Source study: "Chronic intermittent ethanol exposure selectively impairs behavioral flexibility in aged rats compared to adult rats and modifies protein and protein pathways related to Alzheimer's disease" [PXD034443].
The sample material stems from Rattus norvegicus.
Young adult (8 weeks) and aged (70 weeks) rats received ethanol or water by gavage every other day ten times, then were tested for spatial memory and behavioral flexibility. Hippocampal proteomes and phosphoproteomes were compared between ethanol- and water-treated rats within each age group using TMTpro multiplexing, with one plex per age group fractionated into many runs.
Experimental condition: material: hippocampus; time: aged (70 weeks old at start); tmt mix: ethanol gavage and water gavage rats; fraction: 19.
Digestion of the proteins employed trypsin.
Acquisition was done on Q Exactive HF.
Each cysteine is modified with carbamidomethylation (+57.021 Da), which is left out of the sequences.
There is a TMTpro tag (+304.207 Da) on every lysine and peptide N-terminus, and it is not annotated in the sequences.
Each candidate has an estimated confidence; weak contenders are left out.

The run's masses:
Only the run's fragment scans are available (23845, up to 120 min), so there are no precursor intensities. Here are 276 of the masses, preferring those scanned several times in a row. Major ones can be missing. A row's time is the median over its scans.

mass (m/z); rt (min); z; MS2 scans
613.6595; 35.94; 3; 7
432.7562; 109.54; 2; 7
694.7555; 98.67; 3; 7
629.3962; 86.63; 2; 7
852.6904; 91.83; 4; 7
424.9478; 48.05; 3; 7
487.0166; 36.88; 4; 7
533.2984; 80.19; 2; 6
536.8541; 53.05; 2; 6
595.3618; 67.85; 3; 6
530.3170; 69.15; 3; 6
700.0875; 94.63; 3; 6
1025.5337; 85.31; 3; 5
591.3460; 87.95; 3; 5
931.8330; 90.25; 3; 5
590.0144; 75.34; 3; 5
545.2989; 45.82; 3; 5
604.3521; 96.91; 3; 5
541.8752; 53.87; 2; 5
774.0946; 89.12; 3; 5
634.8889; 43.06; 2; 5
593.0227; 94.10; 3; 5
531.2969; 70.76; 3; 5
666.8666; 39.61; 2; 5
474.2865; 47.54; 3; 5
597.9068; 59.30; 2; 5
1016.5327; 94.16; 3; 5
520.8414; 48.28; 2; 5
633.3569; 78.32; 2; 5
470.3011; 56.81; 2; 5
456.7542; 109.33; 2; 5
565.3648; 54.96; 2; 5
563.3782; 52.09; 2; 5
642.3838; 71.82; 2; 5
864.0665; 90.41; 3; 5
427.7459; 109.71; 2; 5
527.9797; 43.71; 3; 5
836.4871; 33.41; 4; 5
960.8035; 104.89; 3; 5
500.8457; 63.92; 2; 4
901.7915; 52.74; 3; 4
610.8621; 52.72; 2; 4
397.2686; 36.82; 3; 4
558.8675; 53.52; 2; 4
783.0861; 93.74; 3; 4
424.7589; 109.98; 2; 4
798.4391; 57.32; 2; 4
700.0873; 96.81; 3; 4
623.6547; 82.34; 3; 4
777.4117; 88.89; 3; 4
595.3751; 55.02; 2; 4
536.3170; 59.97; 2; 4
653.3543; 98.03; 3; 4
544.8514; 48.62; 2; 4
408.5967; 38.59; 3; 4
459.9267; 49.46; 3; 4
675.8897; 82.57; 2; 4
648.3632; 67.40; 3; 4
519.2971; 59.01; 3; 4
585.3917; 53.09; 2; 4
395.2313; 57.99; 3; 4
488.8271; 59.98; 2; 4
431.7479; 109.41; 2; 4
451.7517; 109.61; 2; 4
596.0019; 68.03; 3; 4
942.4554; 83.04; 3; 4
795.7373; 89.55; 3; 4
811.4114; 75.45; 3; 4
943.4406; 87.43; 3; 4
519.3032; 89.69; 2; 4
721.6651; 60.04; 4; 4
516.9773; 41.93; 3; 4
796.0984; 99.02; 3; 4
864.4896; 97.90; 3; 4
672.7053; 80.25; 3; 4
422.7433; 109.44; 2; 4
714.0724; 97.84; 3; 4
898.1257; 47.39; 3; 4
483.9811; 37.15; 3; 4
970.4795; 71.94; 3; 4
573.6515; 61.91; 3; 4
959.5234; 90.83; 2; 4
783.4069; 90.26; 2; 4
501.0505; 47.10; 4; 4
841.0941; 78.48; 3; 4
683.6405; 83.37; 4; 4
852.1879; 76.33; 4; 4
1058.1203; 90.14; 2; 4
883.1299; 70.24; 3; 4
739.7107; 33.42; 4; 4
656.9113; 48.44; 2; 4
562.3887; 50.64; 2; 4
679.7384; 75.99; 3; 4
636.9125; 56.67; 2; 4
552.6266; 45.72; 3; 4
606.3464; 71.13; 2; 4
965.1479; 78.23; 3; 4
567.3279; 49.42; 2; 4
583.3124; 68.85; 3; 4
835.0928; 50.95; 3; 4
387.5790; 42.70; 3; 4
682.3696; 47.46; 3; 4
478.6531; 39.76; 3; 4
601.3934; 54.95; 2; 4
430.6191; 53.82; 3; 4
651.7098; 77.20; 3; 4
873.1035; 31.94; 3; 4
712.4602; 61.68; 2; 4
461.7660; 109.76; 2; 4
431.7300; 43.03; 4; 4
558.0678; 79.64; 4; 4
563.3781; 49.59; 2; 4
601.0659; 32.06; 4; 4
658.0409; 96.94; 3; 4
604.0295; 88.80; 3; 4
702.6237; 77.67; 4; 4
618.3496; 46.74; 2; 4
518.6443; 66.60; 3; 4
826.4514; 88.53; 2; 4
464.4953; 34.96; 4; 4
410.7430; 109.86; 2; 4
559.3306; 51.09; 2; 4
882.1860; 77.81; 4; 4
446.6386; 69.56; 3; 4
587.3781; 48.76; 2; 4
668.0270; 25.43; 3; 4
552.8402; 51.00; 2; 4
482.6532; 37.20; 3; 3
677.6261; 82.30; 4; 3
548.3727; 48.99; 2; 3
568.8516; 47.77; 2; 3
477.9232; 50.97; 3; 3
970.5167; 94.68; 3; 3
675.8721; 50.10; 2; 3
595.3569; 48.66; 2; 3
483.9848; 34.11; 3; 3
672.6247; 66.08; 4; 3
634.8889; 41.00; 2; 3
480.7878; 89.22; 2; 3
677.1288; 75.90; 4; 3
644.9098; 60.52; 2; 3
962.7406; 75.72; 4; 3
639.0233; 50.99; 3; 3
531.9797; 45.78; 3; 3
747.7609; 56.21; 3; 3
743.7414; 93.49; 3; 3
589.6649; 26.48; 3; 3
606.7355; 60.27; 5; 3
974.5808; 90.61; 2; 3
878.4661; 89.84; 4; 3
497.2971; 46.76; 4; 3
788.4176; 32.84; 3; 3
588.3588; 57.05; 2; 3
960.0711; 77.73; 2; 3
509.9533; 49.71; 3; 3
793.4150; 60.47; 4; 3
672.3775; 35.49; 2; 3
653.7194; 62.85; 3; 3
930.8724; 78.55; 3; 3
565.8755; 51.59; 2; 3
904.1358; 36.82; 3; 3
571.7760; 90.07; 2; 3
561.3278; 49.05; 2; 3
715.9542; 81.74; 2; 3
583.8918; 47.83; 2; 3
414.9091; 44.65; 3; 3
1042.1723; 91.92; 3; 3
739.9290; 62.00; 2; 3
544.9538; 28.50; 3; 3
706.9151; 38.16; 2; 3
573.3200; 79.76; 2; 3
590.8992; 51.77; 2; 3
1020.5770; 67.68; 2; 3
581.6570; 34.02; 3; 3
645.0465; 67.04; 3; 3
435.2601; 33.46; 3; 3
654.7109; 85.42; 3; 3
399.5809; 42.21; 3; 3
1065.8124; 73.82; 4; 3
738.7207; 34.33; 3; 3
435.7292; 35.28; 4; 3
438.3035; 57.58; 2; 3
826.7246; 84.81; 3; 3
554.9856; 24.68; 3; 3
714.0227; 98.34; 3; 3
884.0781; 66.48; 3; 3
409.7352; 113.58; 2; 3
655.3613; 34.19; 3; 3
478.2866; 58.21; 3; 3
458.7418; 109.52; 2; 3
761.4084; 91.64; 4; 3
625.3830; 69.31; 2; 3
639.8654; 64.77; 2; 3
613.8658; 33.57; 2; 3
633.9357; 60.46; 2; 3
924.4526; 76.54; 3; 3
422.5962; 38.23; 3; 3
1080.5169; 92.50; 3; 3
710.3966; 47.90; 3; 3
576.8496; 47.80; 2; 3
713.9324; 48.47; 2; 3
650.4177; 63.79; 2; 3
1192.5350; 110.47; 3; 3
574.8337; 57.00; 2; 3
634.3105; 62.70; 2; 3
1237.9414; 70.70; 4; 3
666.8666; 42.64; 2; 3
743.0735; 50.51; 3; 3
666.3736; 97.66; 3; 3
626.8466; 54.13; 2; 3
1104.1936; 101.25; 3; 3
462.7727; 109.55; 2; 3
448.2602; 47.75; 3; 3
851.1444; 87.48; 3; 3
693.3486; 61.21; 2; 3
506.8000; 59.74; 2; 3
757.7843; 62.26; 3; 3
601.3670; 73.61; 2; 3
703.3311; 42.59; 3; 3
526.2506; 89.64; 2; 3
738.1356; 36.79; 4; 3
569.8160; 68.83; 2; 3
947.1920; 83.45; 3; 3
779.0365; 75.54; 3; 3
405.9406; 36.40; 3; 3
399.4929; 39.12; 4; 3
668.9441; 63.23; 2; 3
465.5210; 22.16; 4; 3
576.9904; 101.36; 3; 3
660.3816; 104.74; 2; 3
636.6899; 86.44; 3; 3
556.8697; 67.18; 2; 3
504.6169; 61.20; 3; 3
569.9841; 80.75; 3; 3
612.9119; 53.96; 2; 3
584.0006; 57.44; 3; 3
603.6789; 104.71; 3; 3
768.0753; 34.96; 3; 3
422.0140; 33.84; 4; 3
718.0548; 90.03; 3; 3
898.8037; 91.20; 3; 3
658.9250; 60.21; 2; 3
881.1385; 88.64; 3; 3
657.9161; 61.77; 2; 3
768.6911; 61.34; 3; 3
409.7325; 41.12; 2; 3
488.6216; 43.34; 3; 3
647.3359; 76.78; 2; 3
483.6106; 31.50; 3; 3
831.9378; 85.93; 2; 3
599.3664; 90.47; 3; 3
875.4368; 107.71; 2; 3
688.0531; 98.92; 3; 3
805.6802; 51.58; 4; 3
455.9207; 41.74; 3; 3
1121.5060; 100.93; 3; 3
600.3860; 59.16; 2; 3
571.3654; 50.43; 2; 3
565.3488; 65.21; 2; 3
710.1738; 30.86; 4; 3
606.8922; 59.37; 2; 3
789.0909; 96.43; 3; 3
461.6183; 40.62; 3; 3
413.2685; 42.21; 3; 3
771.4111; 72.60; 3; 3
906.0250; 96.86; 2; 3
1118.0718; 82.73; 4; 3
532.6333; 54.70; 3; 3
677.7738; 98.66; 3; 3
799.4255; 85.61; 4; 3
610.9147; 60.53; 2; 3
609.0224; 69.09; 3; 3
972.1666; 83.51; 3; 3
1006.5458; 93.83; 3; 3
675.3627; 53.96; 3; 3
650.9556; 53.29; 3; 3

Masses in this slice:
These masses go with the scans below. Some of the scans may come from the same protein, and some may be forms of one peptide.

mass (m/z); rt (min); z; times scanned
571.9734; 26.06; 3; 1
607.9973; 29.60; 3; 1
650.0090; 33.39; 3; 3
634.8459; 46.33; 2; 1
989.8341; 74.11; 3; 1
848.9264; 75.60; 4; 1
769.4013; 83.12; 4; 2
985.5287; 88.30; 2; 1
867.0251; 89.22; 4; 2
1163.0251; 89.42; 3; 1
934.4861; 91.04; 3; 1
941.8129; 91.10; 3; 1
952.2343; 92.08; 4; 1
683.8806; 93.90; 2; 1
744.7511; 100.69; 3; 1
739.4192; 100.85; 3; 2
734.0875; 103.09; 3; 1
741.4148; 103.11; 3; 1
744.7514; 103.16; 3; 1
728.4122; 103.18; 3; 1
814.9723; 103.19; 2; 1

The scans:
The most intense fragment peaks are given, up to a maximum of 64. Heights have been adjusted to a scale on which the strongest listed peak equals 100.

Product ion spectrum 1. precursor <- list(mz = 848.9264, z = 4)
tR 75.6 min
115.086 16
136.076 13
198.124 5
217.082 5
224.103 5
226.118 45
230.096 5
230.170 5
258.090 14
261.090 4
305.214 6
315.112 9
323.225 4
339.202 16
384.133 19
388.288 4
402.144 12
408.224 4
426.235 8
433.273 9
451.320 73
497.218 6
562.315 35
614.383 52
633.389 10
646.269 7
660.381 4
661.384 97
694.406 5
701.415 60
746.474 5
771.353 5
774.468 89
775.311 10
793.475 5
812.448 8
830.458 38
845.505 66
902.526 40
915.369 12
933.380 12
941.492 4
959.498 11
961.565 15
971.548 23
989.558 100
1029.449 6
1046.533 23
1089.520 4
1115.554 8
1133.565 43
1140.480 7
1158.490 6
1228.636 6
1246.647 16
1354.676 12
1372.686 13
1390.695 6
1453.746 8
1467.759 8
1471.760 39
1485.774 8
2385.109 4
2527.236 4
Proposed sequence: QEVIAGSPCGSLMEGTPQISSEESYK (very strong, 99%)
Peaks accounted for:
  136.076 imm. Y
  198.124 int. PQ-CO
  217.082 int. SE
  226.118 int. PQ
  230.096 int. PC-CO
  258.090 int. PC
  261.090 int. ME
  305.214 tag ion
  315.112 int. PCG
  339.202 int. PQI
  402.144 int. GSPC
  426.235 int. PQIS
  433.273 b1
  451.320 y1
  562.315 b2
  614.383 y2
  633.389 a3
  646.269 int. PCGSLM
  661.384 b3
  701.415 y3
  746.474 a4
  774.468 b4
  812.448 y4-H2O
  830.458 y4
  845.505 b5
  902.526 b6
  941.492 y5-H2O
  959.498 y5
  961.565 a7
  971.548 b7-H2O
  989.558 b7
  1046.533 y6
  1115.554 y7-H2O
  1133.565 y7
  1228.636 b9-H2O
  1246.647 b9
  1372.686 b11-H2O
  1390.695 b11
  1453.746 y10-H2O
  1471.760 y10
  1485.774 b12-H2O

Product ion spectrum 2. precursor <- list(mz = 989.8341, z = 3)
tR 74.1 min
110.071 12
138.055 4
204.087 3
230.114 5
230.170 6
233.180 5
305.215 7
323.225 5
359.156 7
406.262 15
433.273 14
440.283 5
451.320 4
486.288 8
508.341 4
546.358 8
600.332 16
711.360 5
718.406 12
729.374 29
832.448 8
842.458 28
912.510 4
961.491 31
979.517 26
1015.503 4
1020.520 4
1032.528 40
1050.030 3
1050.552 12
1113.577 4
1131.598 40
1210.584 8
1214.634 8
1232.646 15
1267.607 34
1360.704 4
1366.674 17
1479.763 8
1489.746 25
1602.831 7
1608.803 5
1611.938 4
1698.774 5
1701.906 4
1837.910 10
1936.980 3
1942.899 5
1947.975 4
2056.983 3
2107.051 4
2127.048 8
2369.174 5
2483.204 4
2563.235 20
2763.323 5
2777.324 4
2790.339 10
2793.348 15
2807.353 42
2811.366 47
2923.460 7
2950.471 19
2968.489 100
Proposed sequence: TPTEEGTPTSEQNPFLFQEGK, carrying a sodium ion in place of a proton (+21.982 Da) at an undetermined site (weak, 40%)
Peaks accounted for:
  305.215 tag ion
  406.262 b1
  451.320 y1
  508.341 y2
  912.510 y5
  1020.520 b7
  1698.774 b13
  1942.899 b15
  1947.975 y14

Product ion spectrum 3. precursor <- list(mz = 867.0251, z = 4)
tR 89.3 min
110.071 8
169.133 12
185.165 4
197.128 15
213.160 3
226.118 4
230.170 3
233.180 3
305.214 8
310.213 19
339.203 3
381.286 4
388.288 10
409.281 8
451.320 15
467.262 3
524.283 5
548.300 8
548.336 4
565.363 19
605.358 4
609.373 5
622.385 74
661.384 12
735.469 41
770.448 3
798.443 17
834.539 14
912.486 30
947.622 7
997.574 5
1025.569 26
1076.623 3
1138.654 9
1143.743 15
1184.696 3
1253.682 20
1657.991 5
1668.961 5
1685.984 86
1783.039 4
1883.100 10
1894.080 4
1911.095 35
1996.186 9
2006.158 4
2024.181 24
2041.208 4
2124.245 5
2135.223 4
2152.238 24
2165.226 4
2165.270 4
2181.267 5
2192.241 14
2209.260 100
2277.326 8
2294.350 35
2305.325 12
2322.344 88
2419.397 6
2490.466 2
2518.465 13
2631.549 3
Proposed sequence: NELHNLLDKPQLQGIPVLVLGNK (very strong, 99%)
Peaks accounted for:
  110.071 imm. H
  169.133 int. PV-CO
  185.165 int. VL-CO
  197.128 int. PV
  213.160 int. VL
  226.118 int. PQ
  305.214 tag ion
  310.213 int. IPV
  339.203 int. PQL
  409.281 int. PVLV
  451.320 y1
  467.262 int. PQLQ
  524.283 int. PQLQG
  548.300 b2
  548.336 y2-NH3
  565.363 y2
  605.358 y3-NH3
  622.385 y3
  661.384 b3
  735.469 y4
  770.448 a4
  798.443 b4
  834.539 y5
  912.486 b5
  947.622 y6
  997.574 a6
  1025.569 b6
  1076.623 b13 2+
  1138.654 b7
  1143.743 y8
  1253.682 b8
  1657.991 a9
  1668.961 b9-NH3
  1685.984 b9
  1783.039 b10
  1883.100 a11
  1894.080 b11-NH3
  1911.095 b11
  1996.186 a12
  2006.158 b12-H2O
  2024.181 b12
  2124.245 a13
  2135.223 b13-NH3
  2152.238 b13
  2181.267 a14
  2192.241 b14-NH3
  2209.260 b14
  2294.350 a15
  2305.325 b15-NH3
  2322.344 b15
  2419.397 b16
  2490.466 a17
  2518.465 b17
  2631.549 b18

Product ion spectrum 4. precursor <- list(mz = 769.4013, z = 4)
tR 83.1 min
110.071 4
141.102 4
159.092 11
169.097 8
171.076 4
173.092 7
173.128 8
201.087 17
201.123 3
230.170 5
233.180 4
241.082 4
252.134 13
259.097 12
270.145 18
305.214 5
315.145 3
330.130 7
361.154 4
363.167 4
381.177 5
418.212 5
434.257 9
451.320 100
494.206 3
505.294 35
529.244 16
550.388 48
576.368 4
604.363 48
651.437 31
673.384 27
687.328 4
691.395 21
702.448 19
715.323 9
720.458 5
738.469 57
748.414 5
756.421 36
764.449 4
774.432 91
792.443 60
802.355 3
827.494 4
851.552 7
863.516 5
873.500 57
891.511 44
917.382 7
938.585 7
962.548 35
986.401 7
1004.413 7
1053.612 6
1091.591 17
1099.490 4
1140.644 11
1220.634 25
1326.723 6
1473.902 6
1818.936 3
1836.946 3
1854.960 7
Proposed sequence: EAVSTVAEEPATMQWSDSLSTVK (very strong, 99%)
Peaks accounted for:
  141.102 int. PA-CO
  159.092 imm. W
  169.097 int. PA
  173.092 int. AT
  173.128 int. TV-CO
  201.087 int. AE
  201.123 int. TV
  252.134 int. PAT-H2O
  270.145 int. PAT
  305.214 tag ion
  315.145 int. QW
  330.130 int. AEE
  361.154 int. TMQ
  434.257 b1
  451.320 y1
  505.294 b2
  529.244 int. PATMQ
  550.388 y2
  576.368 a3
  604.363 b3
  651.437 y3
  673.384 b4-H2O
  691.395 b4
  715.323 int. PATMQW
  720.458 y4-H2O
  738.469 y4
  764.449 a5
  774.432 b5-H2O
  792.443 b5
  851.552 y5
  863.516 a6
  873.500 b6-H2O
  891.511 b6
  938.585 y6
  962.548 b7
  1053.612 y7
  1091.591 b8
  1140.644 y8
  1220.634 b9
  1326.723 y9
  1836.946 y14-H2O
  1854.960 y14

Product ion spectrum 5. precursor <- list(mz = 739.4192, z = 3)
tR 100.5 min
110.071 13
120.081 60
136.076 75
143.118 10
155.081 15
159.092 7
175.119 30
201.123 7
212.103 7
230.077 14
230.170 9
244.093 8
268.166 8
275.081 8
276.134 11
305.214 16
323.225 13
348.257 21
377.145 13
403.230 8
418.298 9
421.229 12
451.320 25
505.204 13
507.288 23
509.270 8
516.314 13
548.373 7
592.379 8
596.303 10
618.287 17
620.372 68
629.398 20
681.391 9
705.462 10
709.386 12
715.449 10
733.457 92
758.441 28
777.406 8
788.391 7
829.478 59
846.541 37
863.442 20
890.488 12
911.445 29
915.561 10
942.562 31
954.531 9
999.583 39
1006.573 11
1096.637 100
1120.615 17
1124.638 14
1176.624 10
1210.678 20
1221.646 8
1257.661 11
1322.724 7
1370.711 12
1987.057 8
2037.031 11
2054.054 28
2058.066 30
Proposed sequence: W[Oxidation]LLLCNPGLAEIIVER (strong, 90%)
Peaks accounted for:
  155.081 int. PG
  159.092 imm. W
  175.119 y1
  212.103 int. NP
  268.166 int. PGL
  275.081 int. CN
  305.214 tag ion
  403.230 y3
  507.288 b1
  516.314 y4
  592.379 a2
  620.372 b2
  629.398 y5
  705.462 a3
  715.449 b3-H2O
  733.457 b3
  758.441 y6
  829.478 y7
  846.541 b4
  942.562 y8
  999.583 y9
  1006.573 b5
  1096.637 y10
  1120.615 b6
  1210.678 y11
  1257.661 b8-NH3
  1370.711 y12

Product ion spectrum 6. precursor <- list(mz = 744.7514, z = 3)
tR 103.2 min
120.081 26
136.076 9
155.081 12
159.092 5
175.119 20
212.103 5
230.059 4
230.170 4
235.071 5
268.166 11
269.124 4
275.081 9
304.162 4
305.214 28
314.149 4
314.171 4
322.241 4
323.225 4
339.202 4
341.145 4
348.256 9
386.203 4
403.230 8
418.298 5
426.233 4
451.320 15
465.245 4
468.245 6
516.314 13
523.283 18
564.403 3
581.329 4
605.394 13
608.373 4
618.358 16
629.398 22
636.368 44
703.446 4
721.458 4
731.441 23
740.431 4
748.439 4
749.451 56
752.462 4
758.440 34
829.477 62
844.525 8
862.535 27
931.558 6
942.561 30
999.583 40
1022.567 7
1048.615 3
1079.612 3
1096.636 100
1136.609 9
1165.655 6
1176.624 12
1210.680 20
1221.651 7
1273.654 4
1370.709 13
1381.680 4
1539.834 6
Against scan 5, the neutral mass is about 16.00 Da heavier. Shared peaks include scan 5's y5, y6, y7, y8, y9, y10, y11 and y12. Shifted by that mass: that scan's b1 to 523.283, b2 to 636.368, b3 to 749.451, b4 to 862.535, b5 to 1022.567.
Proposed sequence: W[Dioxidation]LLLCNPGLAEIIVER (strong, 90%)
Peaks accounted for:
  155.081 int. PG
  159.092 imm. W
  175.119 y1
  212.103 int. NP
  268.166 int. PGL
  269.124 int. NPG
  275.081 int. CN
  304.162 y2
  305.214 tag ion
  314.171 int. LAE
  339.202 int. PGLA
  386.203 y3-NH3
  403.230 y3
  468.245 int. PGLAE
  516.314 y4
  523.283 b1
  581.329 int. PGLAEI
  608.373 a2
  618.358 b2-H2O
  629.398 y5
  636.368 b2
  721.458 a3
  731.441 b3-H2O
  740.431 y6-H2O
  749.451 b3
  758.440 y6
  829.477 y7
  844.525 b4-H2O
  862.535 b4
  942.561 y8
  999.583 y9
  1022.567 b5
  1079.612 y10-NH3
  1096.636 y10
  1136.609 b6
  1210.680 y11
  1273.654 b8-NH3
  1370.709 y12

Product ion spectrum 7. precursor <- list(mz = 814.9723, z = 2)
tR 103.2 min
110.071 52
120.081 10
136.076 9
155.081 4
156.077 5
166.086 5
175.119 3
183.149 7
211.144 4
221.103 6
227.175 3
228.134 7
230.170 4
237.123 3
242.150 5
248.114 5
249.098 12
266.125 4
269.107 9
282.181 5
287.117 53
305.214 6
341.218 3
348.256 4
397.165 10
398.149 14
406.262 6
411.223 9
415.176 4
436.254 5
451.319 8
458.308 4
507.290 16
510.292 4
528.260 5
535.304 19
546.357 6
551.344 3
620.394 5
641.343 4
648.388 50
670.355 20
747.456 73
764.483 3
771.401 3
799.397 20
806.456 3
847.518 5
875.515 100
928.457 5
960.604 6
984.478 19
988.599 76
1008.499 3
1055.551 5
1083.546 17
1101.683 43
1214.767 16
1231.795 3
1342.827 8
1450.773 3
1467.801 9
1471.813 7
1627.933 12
Proposed sequence: TEIVQLLLQHM (very strong, 99%)
Peaks accounted for:
  110.071 imm. H
  227.175 int. LL
  228.134 int. VQ
  242.150 int. QL
  266.125 int. QH
  269.107 y2-H2O
  287.117 y2
  305.214 tag ion
  341.218 int. IVQ
  397.165 y3-H2O
  398.149 y3-NH3
  406.262 b1
  415.176 y3
  528.260 y4
  535.304 b2
  620.394 a3
  641.343 y5
  648.388 b3
  747.456 b4
  806.456 parent-NH3 2+
  847.518 a5
  875.515 b5
  960.604 a6
  988.599 b6
  1101.683 b7
  1214.767 b8
  1342.827 b9

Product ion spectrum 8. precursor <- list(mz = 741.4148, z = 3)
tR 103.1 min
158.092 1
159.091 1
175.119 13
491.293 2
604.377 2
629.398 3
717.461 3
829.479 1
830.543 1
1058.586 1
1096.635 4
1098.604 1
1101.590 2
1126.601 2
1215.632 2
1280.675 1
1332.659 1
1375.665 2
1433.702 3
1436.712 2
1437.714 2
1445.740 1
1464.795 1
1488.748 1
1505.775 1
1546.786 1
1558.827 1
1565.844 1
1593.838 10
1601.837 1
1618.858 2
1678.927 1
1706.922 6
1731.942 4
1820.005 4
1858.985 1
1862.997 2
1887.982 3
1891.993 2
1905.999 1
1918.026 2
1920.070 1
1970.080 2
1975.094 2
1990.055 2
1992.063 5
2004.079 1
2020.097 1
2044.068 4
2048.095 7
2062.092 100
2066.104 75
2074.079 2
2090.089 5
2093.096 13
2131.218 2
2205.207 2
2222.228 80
Proposed sequence: unassigned

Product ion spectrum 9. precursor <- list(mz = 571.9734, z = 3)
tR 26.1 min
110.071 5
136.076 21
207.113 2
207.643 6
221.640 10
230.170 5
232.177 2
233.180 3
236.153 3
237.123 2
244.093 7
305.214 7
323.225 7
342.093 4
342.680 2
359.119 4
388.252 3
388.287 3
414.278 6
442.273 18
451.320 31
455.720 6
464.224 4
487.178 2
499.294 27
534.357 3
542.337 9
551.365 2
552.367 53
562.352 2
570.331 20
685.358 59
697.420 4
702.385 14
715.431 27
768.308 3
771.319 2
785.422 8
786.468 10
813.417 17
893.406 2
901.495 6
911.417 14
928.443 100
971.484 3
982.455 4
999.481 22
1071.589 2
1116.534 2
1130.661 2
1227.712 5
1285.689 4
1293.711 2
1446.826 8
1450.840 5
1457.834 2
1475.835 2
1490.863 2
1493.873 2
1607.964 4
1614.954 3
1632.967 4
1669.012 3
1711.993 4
Proposed sequence: HGADQDAYTK (very strong, 99%)
Peaks accounted for:
  110.071 imm. H
  136.076 imm. Y
  221.640 b1 2+
  244.093 int. DQ
  305.214 tag ion
  359.119 int. DQD
  414.278 a1
  442.273 b1
  451.320 y1
  455.720 b6-H2O 2+
  499.294 b2
  534.357 y2-H2O
  542.337 a3
  552.367 y2
  570.331 b3
  685.358 b4
  697.420 y3-H2O
  715.431 y3
  785.422 a5
  786.468 y4
  813.417 b5
  901.495 y5
  911.417 b6-NH3
  928.443 b6
  971.484 a7
  982.455 b7-NH3
  999.481 b7

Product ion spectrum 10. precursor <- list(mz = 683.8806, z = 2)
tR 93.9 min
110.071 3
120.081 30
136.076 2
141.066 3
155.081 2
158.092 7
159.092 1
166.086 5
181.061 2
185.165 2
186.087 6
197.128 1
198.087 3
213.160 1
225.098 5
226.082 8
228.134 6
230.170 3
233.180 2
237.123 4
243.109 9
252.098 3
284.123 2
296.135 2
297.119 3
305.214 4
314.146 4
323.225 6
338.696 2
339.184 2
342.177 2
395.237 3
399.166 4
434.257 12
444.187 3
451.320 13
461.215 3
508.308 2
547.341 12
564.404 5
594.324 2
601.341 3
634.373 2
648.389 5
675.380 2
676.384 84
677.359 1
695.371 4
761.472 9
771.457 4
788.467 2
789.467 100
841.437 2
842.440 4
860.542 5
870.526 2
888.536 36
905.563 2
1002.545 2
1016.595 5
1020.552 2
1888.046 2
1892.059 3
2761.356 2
Proposed sequence: ELELVQNAF (very strong, 99%)
Peaks accounted for:
  120.081 imm. F
  158.092 int. NA-CO
  166.086 y1
  185.165 int. LV-CO
  186.087 int. NA
  213.160 int. LV
  228.134 int. VQ
  237.123 y2
  243.109 int. QN
  305.214 tag ion
  314.146 int. QNA
  342.177 int. VQN
  434.257 b1
  461.215 y4-H2O
  547.341 b2
  648.389 a3
  676.384 b3
  761.472 a4
  771.457 b4-H2O
  789.467 b4
  860.542 a5
  870.526 b5-H2O
  888.536 b5
  1016.595 b6

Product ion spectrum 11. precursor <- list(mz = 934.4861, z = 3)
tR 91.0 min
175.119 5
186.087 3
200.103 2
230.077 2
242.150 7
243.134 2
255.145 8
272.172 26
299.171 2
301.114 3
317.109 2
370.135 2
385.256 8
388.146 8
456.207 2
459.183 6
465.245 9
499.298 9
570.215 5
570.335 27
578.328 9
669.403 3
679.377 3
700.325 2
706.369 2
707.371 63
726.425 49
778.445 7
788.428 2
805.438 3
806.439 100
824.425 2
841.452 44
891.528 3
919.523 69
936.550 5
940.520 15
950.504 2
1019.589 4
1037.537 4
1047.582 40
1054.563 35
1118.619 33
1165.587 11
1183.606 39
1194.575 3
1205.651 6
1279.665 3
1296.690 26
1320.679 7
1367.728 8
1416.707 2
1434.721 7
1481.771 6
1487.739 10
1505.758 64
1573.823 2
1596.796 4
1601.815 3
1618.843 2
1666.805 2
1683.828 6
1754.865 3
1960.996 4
Proposed sequence: CLEVLQASDNALENVDGVANLPR (very strong, 99%)
Peaks accounted for:
  175.119 y1
  186.087 int. NA
  200.103 int. QA
  230.077 int. DN
  242.150 int. LQ
  243.134 int. LE
  255.145 y2-NH3
  272.172 y2
  299.171 int. NAL
  301.114 int. DNA
  317.109 int. SDN
  385.256 y3
  388.146 int. ASDN
  465.245 b1
  499.298 y4
  570.335 y5
  578.328 b2
  669.403 y6
  679.377 a3
  707.371 b3
  726.425 y7
  778.445 a4
  788.428 b4-H2O
  806.439 b4
  824.425 y8-NH3
  841.452 y8
  891.528 a5
  919.523 b5
  940.520 y9
  1019.589 a6
  1037.537 y10-NH3
  1047.582 b6
  1054.563 y10
  1118.619 b7
  1165.587 y11-H2O
  1183.606 y11
  1205.651 b8
  1279.665 y12-NH3
  1296.690 y12
  1320.679 b9
  1367.728 y13
  1416.707 b10-H2O
  1434.721 b10
  1481.771 y14
  1487.739 b11-H2O
  1505.758 b11
  1596.796 y15
  1601.815 b12-NH3
  1618.843 b12
  1666.805 y16-NH3
  1683.828 y16
  1754.865 y17
  1960.996 b15

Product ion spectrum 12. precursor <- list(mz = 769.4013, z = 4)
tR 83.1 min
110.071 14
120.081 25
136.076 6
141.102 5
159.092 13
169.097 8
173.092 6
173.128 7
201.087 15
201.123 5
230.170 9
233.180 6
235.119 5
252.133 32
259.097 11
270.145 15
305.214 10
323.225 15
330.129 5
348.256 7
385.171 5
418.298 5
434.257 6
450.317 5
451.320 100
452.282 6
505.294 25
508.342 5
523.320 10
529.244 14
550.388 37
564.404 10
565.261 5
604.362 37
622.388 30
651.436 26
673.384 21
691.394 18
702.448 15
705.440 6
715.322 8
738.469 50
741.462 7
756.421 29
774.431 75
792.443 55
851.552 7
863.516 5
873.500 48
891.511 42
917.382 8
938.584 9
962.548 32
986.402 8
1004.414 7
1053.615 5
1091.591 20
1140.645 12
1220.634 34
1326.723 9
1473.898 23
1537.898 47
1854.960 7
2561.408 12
The same precursor as scan 4 and at about the same time. The peaks in common include scan 4's y3, y4, y5, y6, y7, y8, y9 and y14.
Proposed sequence: EAVSTVAEEPATMQWSDSLSTVK (very strong, 99%)
Peaks accounted for:
  141.102 int. PA-CO
  159.092 imm. W
  169.097 int. PA
  173.092 int. AT
  173.128 int. TV-CO
  201.087 int. AE
  201.123 int. TV
  252.133 int. PAT-H2O
  270.145 int. PAT
  305.214 tag ion
  330.129 int. AEE
  434.257 b1
  451.320 y1
  505.294 b2
  529.244 int. PATMQ
  550.388 y2
  604.362 b3
  651.436 y3
  673.384 b4-H2O
  691.394 b4
  715.322 int. PATMQW
  738.469 y4
  774.431 b5-H2O
  792.443 b5
  851.552 y5
  863.516 a6
  873.500 b6-H2O
  891.511 b6
  938.584 y6
  962.548 b7
  1053.615 y7
  1091.591 b8
  1140.645 y8
  1220.634 b9
  1326.723 y9
  1854.960 y14

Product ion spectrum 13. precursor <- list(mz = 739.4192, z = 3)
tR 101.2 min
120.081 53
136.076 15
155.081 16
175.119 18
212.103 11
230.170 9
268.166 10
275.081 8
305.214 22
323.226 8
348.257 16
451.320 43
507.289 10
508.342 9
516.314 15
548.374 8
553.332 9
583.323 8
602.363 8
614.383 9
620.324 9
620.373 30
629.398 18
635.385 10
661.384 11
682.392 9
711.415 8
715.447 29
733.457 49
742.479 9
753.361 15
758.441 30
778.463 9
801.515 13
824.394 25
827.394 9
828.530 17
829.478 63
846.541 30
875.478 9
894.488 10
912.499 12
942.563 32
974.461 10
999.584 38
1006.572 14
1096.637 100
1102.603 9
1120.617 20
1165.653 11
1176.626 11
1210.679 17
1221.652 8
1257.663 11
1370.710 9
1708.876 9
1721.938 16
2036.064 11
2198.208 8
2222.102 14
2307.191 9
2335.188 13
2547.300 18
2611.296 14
The same precursor as scan 5. The peaks in common include that scan's y5, y6, y7, y8, y9, y10, y11 and y12.
Proposed sequence: W[Oxidation]LLLCNPGLAEIIVER (strong, 90%)
Peaks accounted for:
  155.081 int. PG
  175.119 y1
  212.103 int. NP
  268.166 int. PGL
  275.081 int. CN
  305.214 tag ion
  507.289 b1
  516.314 y4
  602.363 b2-H2O
  620.373 b2
  629.398 y5
  715.447 b3-H2O
  733.457 b3
  758.441 y6
  828.530 b4-H2O
  829.478 y7
  846.541 b4
  942.563 y8
  999.584 y9
  1006.572 b5
  1096.637 y10
  1102.603 b6-H2O
  1120.617 b6
  1210.679 y11
  1257.663 b8-NH3
  1370.710 y12

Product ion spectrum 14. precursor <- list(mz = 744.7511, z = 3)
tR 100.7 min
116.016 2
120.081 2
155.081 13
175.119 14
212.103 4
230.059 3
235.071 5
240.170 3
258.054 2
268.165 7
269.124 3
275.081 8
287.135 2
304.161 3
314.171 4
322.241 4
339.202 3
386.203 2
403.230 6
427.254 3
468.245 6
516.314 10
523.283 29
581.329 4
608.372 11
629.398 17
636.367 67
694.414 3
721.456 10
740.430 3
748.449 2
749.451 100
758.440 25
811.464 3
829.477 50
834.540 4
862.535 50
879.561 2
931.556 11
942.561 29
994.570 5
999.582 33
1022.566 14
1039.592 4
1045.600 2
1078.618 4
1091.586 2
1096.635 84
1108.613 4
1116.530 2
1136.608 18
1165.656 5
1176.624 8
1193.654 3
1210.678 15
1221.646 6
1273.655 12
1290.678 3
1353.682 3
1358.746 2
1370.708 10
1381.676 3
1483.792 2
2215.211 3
Same precursor as scan 6, but 2 min earlier. Shared peaks include that scan's y5, y6, y7, y8, y9, y10, y11 and y12.
Proposed sequence: W[Dioxidation]LLLCNPGLAEIIVER (strong, 90%)
Peaks accounted for:
  155.081 int. PG
  175.119 y1
  212.103 int. NP
  268.165 int. PGL
  269.124 int. NPG
  275.081 int. CN
  287.135 y2-NH3
  304.161 y2
  314.171 int. LAE
  339.202 int. PGLA
  386.203 y3-NH3
  403.230 y3
  427.254 int. LAEI
  468.245 int. PGLAE
  516.314 y4
  523.283 b1
  581.329 int. PGLAEI
  608.372 a2
  629.398 y5
  636.367 b2
  721.456 a3
  740.430 y6-H2O
  749.451 b3
  758.440 y6
  811.464 y7-H2O
  829.477 y7
  834.540 a4
  862.535 b4
  942.561 y8
  994.570 a5
  999.582 y9
  1022.566 b5
  1078.618 y10-H2O
  1096.635 y10
  1108.613 a6
  1136.608 b6
  1193.654 y11-NH3
  1210.678 y11
  1273.655 b8-NH3
  1290.678 b8
  1353.682 y12-NH3
  1370.708 y12
  1483.792 y13

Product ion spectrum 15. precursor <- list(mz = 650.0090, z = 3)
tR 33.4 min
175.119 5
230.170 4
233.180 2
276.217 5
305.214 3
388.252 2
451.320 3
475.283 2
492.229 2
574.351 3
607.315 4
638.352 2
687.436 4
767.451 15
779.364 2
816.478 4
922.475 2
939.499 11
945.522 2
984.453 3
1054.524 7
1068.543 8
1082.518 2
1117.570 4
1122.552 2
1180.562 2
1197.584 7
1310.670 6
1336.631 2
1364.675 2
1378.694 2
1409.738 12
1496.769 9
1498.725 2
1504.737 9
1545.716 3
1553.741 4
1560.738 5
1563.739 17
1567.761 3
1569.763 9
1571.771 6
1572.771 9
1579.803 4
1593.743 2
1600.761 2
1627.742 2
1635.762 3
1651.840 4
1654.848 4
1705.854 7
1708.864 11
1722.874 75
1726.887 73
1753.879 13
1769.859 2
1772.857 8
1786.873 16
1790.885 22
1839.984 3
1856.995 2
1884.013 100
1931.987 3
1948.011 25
Proposed sequence: M[Oxidation]SVIEEGDCKR (strong, 90%)
Peaks accounted for:
  175.119 y1
  305.214 tag ion
  475.283 b2-CH4SO
  574.351 b3-CH4SO
  638.352 b3
  687.436 b4-CH4SO
  767.451 y3
  816.478 b5-CH4SO
  922.475 y5-NH3
  939.499 y5
  945.522 b6-CH4SO
  1068.543 y6
  1117.570 b8-CH4SO
  1180.562 y7-NH3
  1197.584 y7
  1310.670 y8
  1409.738 y9
  1496.769 y10
  1948.011 parent

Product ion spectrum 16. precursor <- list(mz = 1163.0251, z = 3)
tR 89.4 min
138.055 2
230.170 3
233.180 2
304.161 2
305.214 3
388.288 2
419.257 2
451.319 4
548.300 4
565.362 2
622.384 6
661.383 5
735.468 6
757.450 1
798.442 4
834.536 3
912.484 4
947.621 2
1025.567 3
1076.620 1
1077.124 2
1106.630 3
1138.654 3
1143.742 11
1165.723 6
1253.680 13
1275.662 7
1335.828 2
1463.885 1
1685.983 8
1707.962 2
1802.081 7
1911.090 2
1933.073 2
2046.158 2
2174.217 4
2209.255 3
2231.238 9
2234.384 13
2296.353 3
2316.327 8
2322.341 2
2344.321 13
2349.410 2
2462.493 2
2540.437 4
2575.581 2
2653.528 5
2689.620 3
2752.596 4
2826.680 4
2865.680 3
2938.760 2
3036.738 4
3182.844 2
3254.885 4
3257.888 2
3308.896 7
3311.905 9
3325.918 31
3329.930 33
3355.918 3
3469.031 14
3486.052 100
Proposed sequence: unidentified

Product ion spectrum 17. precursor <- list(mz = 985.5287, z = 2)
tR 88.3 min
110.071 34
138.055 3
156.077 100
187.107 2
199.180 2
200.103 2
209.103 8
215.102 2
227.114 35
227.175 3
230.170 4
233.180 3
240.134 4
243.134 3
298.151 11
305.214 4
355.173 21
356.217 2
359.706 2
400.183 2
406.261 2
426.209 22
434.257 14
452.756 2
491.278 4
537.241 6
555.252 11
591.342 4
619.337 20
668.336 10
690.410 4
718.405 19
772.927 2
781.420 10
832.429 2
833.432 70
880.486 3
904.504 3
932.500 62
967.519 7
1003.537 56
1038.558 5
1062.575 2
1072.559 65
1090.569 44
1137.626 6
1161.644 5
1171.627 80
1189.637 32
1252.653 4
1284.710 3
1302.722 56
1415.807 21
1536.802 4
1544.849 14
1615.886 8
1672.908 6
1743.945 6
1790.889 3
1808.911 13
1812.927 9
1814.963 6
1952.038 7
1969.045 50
Proposed sequence: EGQVDVASVLLEAGAAH (very strong, 99%)
Peaks accounted for:
  110.071 imm. H
  156.077 y1
  187.107 int. SV
  199.180 int. LL-CO
  200.103 int. AGA
  209.103 y2-H2O
  215.102 int. VD
  227.114 y2
  227.175 int. LL
  243.134 int. LE
  298.151 y3
  305.214 tag ion
  355.173 y4
  356.217 int. LLE
  400.183 int. GQVD
  406.261 a1
  426.209 y5
  434.257 b1
  491.278 b2
  537.241 y6-H2O
  555.252 y6
  591.342 a3
  619.337 b3
  668.336 y7
  690.410 a4
  718.405 b4
  781.420 y8
  833.432 b5
  880.486 y9
  904.504 a6
  932.500 b6
  967.519 y10
  1003.537 b7
  1038.558 y11
  1062.575 a8
  1072.559 b8-H2O
  1090.569 b8
  1137.626 y12
  1161.644 a9
  1171.627 b9-H2O
  1189.637 b9
  1252.653 y13
  1284.710 b10-H2O
  1302.722 b10
  1415.807 b11
  1536.802 y16
  1544.849 b12
  1615.886 b13
  1672.908 b14
  1743.945 b15

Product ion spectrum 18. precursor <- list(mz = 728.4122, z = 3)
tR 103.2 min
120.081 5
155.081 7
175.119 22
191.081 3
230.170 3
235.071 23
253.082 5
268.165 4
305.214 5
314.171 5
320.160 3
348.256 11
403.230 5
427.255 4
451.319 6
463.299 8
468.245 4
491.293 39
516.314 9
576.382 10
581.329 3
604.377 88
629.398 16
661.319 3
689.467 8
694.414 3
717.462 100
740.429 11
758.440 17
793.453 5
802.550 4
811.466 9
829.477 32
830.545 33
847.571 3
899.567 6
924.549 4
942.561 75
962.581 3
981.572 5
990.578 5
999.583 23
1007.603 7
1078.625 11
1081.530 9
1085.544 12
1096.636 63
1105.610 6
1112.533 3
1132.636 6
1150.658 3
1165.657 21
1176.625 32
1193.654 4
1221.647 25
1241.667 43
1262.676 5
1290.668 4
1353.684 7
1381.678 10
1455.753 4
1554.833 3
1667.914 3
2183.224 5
Relative to scan 5, this peptide measures about 33.02 Da lighter. Recurring here: that scan's y3, y4, y5, y6, y7, y8, y9 and y10.
Proposed sequence: WLLLCN[Ammonia-loss]PGLAEIIVER (strong, 90%)
Peaks accounted for:
  155.081 int. PG
  175.119 y1
  268.165 int. PGL
  305.214 tag ion
  314.171 int. LAE
  403.230 y3
  427.255 int. LAEI
  463.299 a1
  468.245 int. PGLAE
  491.293 b1
  516.314 y4
  576.382 a2
  581.329 int. PGLAEI
  604.377 b2
  629.398 y5
  689.467 a3
  717.462 b3
  740.429 y6-H2O
  758.440 y6
  802.550 a4
  811.466 y7-H2O
  829.477 y7
  830.545 b4
  924.549 y8-H2O
  942.561 y8
  962.581 a5
  981.572 y9-H2O
  990.578 b5
  999.583 y9
  1078.625 y10-H2O
  1096.636 y10
  1176.625 y11-NH3
  1193.654 y11
  1241.667 b8
  1353.684 y12
  1554.833 b11
  1667.914 b12
  2183.224 parent

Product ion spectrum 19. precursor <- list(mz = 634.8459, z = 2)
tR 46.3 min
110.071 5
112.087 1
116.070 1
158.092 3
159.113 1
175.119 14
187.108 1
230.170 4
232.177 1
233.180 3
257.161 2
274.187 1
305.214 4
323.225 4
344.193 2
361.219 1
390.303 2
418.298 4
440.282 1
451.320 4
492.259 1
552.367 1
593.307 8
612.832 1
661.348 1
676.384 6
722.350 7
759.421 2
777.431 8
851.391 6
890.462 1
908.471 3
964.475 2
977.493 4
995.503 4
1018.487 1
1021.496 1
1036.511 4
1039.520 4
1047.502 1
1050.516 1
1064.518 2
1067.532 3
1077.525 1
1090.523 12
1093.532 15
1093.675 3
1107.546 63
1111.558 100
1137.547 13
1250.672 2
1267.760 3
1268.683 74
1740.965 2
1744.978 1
Proposed sequence: IEETMSVR (very strong, 99%)
Peaks accounted for:
  112.087 imm. R-NH3
  158.092 y1-NH3
  175.119 y1
  257.161 y2-NH3
  274.187 y2
  305.214 tag ion
  344.193 y3-NH3
  361.219 y3
  390.303 a1
  418.298 b1
  492.259 y4
  593.307 y5
  676.384 b3
  722.350 y6
  759.421 b4-H2O
  777.431 b4
  851.391 y7
  890.462 b5-H2O
  908.471 b5
  977.493 b6-H2O
  995.503 b6
  1268.683 parent

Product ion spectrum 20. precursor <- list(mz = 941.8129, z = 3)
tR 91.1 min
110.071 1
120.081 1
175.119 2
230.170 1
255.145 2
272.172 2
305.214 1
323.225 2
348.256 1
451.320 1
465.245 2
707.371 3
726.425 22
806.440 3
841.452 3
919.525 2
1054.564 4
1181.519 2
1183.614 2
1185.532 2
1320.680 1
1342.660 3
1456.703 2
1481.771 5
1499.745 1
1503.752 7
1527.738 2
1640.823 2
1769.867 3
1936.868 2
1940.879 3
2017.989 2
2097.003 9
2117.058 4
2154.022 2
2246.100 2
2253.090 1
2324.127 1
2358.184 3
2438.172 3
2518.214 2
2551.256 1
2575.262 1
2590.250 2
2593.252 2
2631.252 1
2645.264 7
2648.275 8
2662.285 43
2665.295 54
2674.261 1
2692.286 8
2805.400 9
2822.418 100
Against scan 11, the neutral mass is about 21.98 Da heavier. The peaks in common include scan 11's b5, y1, y2, y7, y8, y10, y11 and y14. Moved by the same mass: scan 11's b9 to 1342.660, b10 to 1456.703, b11 to 1527.738, b12 to 1640.823.
Proposed sequence: CLEVLQASDNALENVDGVANLPR, carrying a sodium ion in place of a proton (+21.982 Da) at an undetermined site (strong, 90%)
Peaks accounted for:
  175.119 y1
  255.145 y2-NH3
  272.172 y2
  305.214 tag ion
  465.245 b1
  707.371 b3
  726.425 y7
  806.440 b4
  841.452 y8
  919.525 b5
  1054.564 y10
  1183.614 y11
  1342.660 b9
  1456.703 b10
  1481.771 y14
  1499.745 a11
  1527.738 b11
  1640.823 b12
  1769.867 b13
  2017.989 y19
  2117.058 y20
  2246.100 y21

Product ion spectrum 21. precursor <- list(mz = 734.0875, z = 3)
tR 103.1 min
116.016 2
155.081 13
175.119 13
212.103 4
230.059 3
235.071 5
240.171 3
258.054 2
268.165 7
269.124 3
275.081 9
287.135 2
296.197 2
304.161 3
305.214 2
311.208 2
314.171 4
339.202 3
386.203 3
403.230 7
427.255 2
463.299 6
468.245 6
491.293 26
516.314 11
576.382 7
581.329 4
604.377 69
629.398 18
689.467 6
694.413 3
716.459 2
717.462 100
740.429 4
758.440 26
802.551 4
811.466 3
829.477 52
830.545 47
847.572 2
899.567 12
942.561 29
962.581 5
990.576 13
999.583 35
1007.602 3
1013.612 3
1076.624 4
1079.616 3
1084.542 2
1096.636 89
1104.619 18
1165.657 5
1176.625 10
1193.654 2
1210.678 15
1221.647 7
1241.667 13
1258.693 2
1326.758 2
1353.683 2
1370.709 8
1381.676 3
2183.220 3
Compared with scan 5, this peptide measures about 16.00 Da lighter. The peaks in common include that scan's y5, y6, y7, y8, y9, y10, y11 and y12. Moved by the same mass: that scan's b1 to 491.293, b2 to 604.377, b3 to 717.462, b4 to 830.545, b5 to 990.576.
Proposed sequence: WLLLCNPGLAEIIVER (very strong, 99%)
Peaks accounted for:
  155.081 int. PG
  175.119 y1
  212.103 int. NP
  268.165 int. PGL
  269.124 int. NPG
  275.081 int. CN
  287.135 y2-NH3
  304.161 y2
  305.214 tag ion
  314.171 int. LAE
  339.202 int. PGLA
  386.203 y3-NH3
  403.230 y3
  427.255 int. LAEI
  463.299 a1
  468.245 int. PGLAE
  491.293 b1
  516.314 y4
  576.382 a2
  581.329 int. PGLAEI
  604.377 b2
  629.398 y5
  689.467 a3
  717.462 b3
  740.429 y6-H2O
  758.440 y6
  802.551 a4
  811.466 y7-H2O
  829.477 y7
  830.545 b4
  942.561 y8
  962.581 a5
  990.576 b5
  999.583 y9
  1076.624 a6
  1079.616 y10-NH3
  1096.636 y10
  1104.619 b6
  1193.654 y11-NH3
  1210.678 y11
  1241.667 b8-NH3
  1258.693 b8
  1353.683 y12-NH3
  1370.709 y12

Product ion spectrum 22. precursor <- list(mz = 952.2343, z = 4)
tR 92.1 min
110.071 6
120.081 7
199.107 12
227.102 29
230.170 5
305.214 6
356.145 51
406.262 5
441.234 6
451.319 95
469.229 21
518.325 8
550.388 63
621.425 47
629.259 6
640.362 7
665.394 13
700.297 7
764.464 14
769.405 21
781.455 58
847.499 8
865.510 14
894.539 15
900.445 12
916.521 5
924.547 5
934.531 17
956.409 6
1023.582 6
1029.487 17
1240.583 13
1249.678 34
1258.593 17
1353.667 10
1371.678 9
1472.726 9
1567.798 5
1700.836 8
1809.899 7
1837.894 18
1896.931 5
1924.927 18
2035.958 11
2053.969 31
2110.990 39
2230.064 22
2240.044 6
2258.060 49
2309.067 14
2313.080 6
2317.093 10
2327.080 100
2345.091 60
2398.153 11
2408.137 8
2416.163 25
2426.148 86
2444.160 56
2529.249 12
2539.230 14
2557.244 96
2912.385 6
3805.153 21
Proposed sequence: TYAEMEQTITLDHSEGFSVLPEELCAVK (very strong, 99%)
Peaks accounted for:
  110.071 imm. H
  120.081 imm. F
  199.107 int. PE-CO
  227.102 int. PE
  305.214 tag ion
  356.145 int. PEE
  406.262 b1
  451.319 y1
  469.229 int. LPEE
  550.388 y2
  621.425 y3
  629.259 int. PEELC
  640.362 b3
  700.297 int. PEELCA
  769.405 b4
  781.455 y4
  894.539 y5
  900.445 b5
  1023.582 y6
  1029.487 b6
  1240.583 b8-H2O
  1249.678 y8
  1258.593 b8
  1353.667 b9-H2O
  1371.678 b9
  1472.726 b10
  1567.798 b11-H2O
  1700.836 b12
  1809.899 a13
  1837.894 b13
  1896.931 a14
  1924.927 b14
  2035.958 b15-H2O
  2053.969 b15
  2110.990 b16
  2230.064 a17
  2240.044 b17-H2O
  2258.060 b17
  2317.093 a18
  2327.080 b18-H2O
  2345.091 b18
  2416.163 a19
  2426.148 b19-H2O
  2444.160 b19
  2529.249 a20
  2539.230 b20-H2O
  2557.244 b20
  2912.385 b23

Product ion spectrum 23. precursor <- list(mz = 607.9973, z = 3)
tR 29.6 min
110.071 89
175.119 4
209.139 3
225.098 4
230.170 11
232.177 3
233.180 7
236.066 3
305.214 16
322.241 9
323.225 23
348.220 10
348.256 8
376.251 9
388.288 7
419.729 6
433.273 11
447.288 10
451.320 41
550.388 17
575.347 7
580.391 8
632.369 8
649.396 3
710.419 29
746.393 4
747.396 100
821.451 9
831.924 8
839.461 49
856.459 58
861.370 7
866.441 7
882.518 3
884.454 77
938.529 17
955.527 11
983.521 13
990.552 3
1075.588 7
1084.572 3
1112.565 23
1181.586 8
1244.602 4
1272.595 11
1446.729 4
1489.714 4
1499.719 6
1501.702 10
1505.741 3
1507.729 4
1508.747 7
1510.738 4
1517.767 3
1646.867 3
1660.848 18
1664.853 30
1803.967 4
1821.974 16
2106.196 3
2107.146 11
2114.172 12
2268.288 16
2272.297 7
Proposed sequence: AAQGDHVECVK (very strong, 99%)
Peaks accounted for:
  110.071 imm. H
  305.214 tag ion
  348.256 a1
  376.251 b1
  447.288 b2
  451.320 y1
  550.388 y2
  575.347 b3
  632.369 b4
  710.419 y3
  747.396 b5
  821.451 y4-H2O
  839.461 y4
  856.459 a6
  866.441 b6-H2O
  884.454 b6
  938.529 y5
  955.527 a7
  983.521 b7
  1075.588 y6
  1084.572 a8
  1112.565 b8
  1244.602 a9
  1272.595 b9
  1446.729 y10
  1821.974 parent

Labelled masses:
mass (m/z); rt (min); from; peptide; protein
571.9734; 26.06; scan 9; HGADQDAYTK; Ank2
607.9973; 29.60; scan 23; AAQGDHVECVK; Ank2
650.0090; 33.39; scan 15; M[Oxidation]SVIEEGDCKR; Pygb
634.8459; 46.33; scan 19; IEETMSVR; Ank2
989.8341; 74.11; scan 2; TPTEEGTPTSEQNPFLFQEGK and a sodium ion in place of a proton (+21.982 Da), position not fixed by the fragments (only a guess); Ank2, if the peptide is right
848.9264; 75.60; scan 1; QEVIAGSPCGSLMEGTPQISSEESYK; Ank2
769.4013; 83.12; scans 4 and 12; EAVSTVAEEPATMQWSDSLSTVK; Ank2
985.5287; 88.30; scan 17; EGQVDVASVLLEAGAAH; Ank2
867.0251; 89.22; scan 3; NELHNLLDKPQLQGIPVLVLGNK; Arl8b
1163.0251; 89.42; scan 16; not assigned; -
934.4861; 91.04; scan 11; CLEVLQASDNALENVDGVANLPR; Rabggta
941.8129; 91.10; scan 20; CLEVLQASDNALENVDGVANLPR and a sodium ion in place of a proton (+21.982 Da), position not fixed by the fragments; Rabggta
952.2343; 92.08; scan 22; TYAEMEQTITLDHSEGFSVLPEELCAVK; Ank2
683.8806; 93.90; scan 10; ELELVQNAF; Rabggta
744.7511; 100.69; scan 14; W[Dioxidation]LLLCNPGLAEIIVER; Pygb
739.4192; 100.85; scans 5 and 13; W[Oxidation]LLLCNPGLAEIIVER; Pygb
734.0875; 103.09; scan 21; WLLLCNPGLAEIIVER; Pygb
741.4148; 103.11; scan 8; not assigned; -
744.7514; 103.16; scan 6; W[Dioxidation]LLLCNPGLAEIIVER; Pygb
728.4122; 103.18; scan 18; WLLLCN[Ammonia-loss]PGLAEIIVER; Pygb
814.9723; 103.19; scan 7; TEIVQLLLQHM; Ank2

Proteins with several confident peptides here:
- Scans 1, 4, 7, 9, 12, 17, 19, 22 and 23: 8 peptides of Ankyrin 2 (Ank2, A0A0G2KAS9). These scans cover residues 354-364, 525-535, 555-571, 732-741, 1992-1999, 2224-2249, 3227-3249 and 3670-3697 of its 4013 residues. Scan 2 may belong here too.
- Scans 5, 6, 13, 14, 15, 18 and 21: 2 peptides of Glycogen phosphorylase, brain form (Pygb, P53534). These scans cover residues 429-439 and 492-507 of its 838 residues.
- Scans 10, 11 and 20: 2 peptides of Geranylgeranyl transferase type-2 subunit alpha (Rabggta, Q08602). These scans cover residues 211-219 and 487-509 of its 567 residues.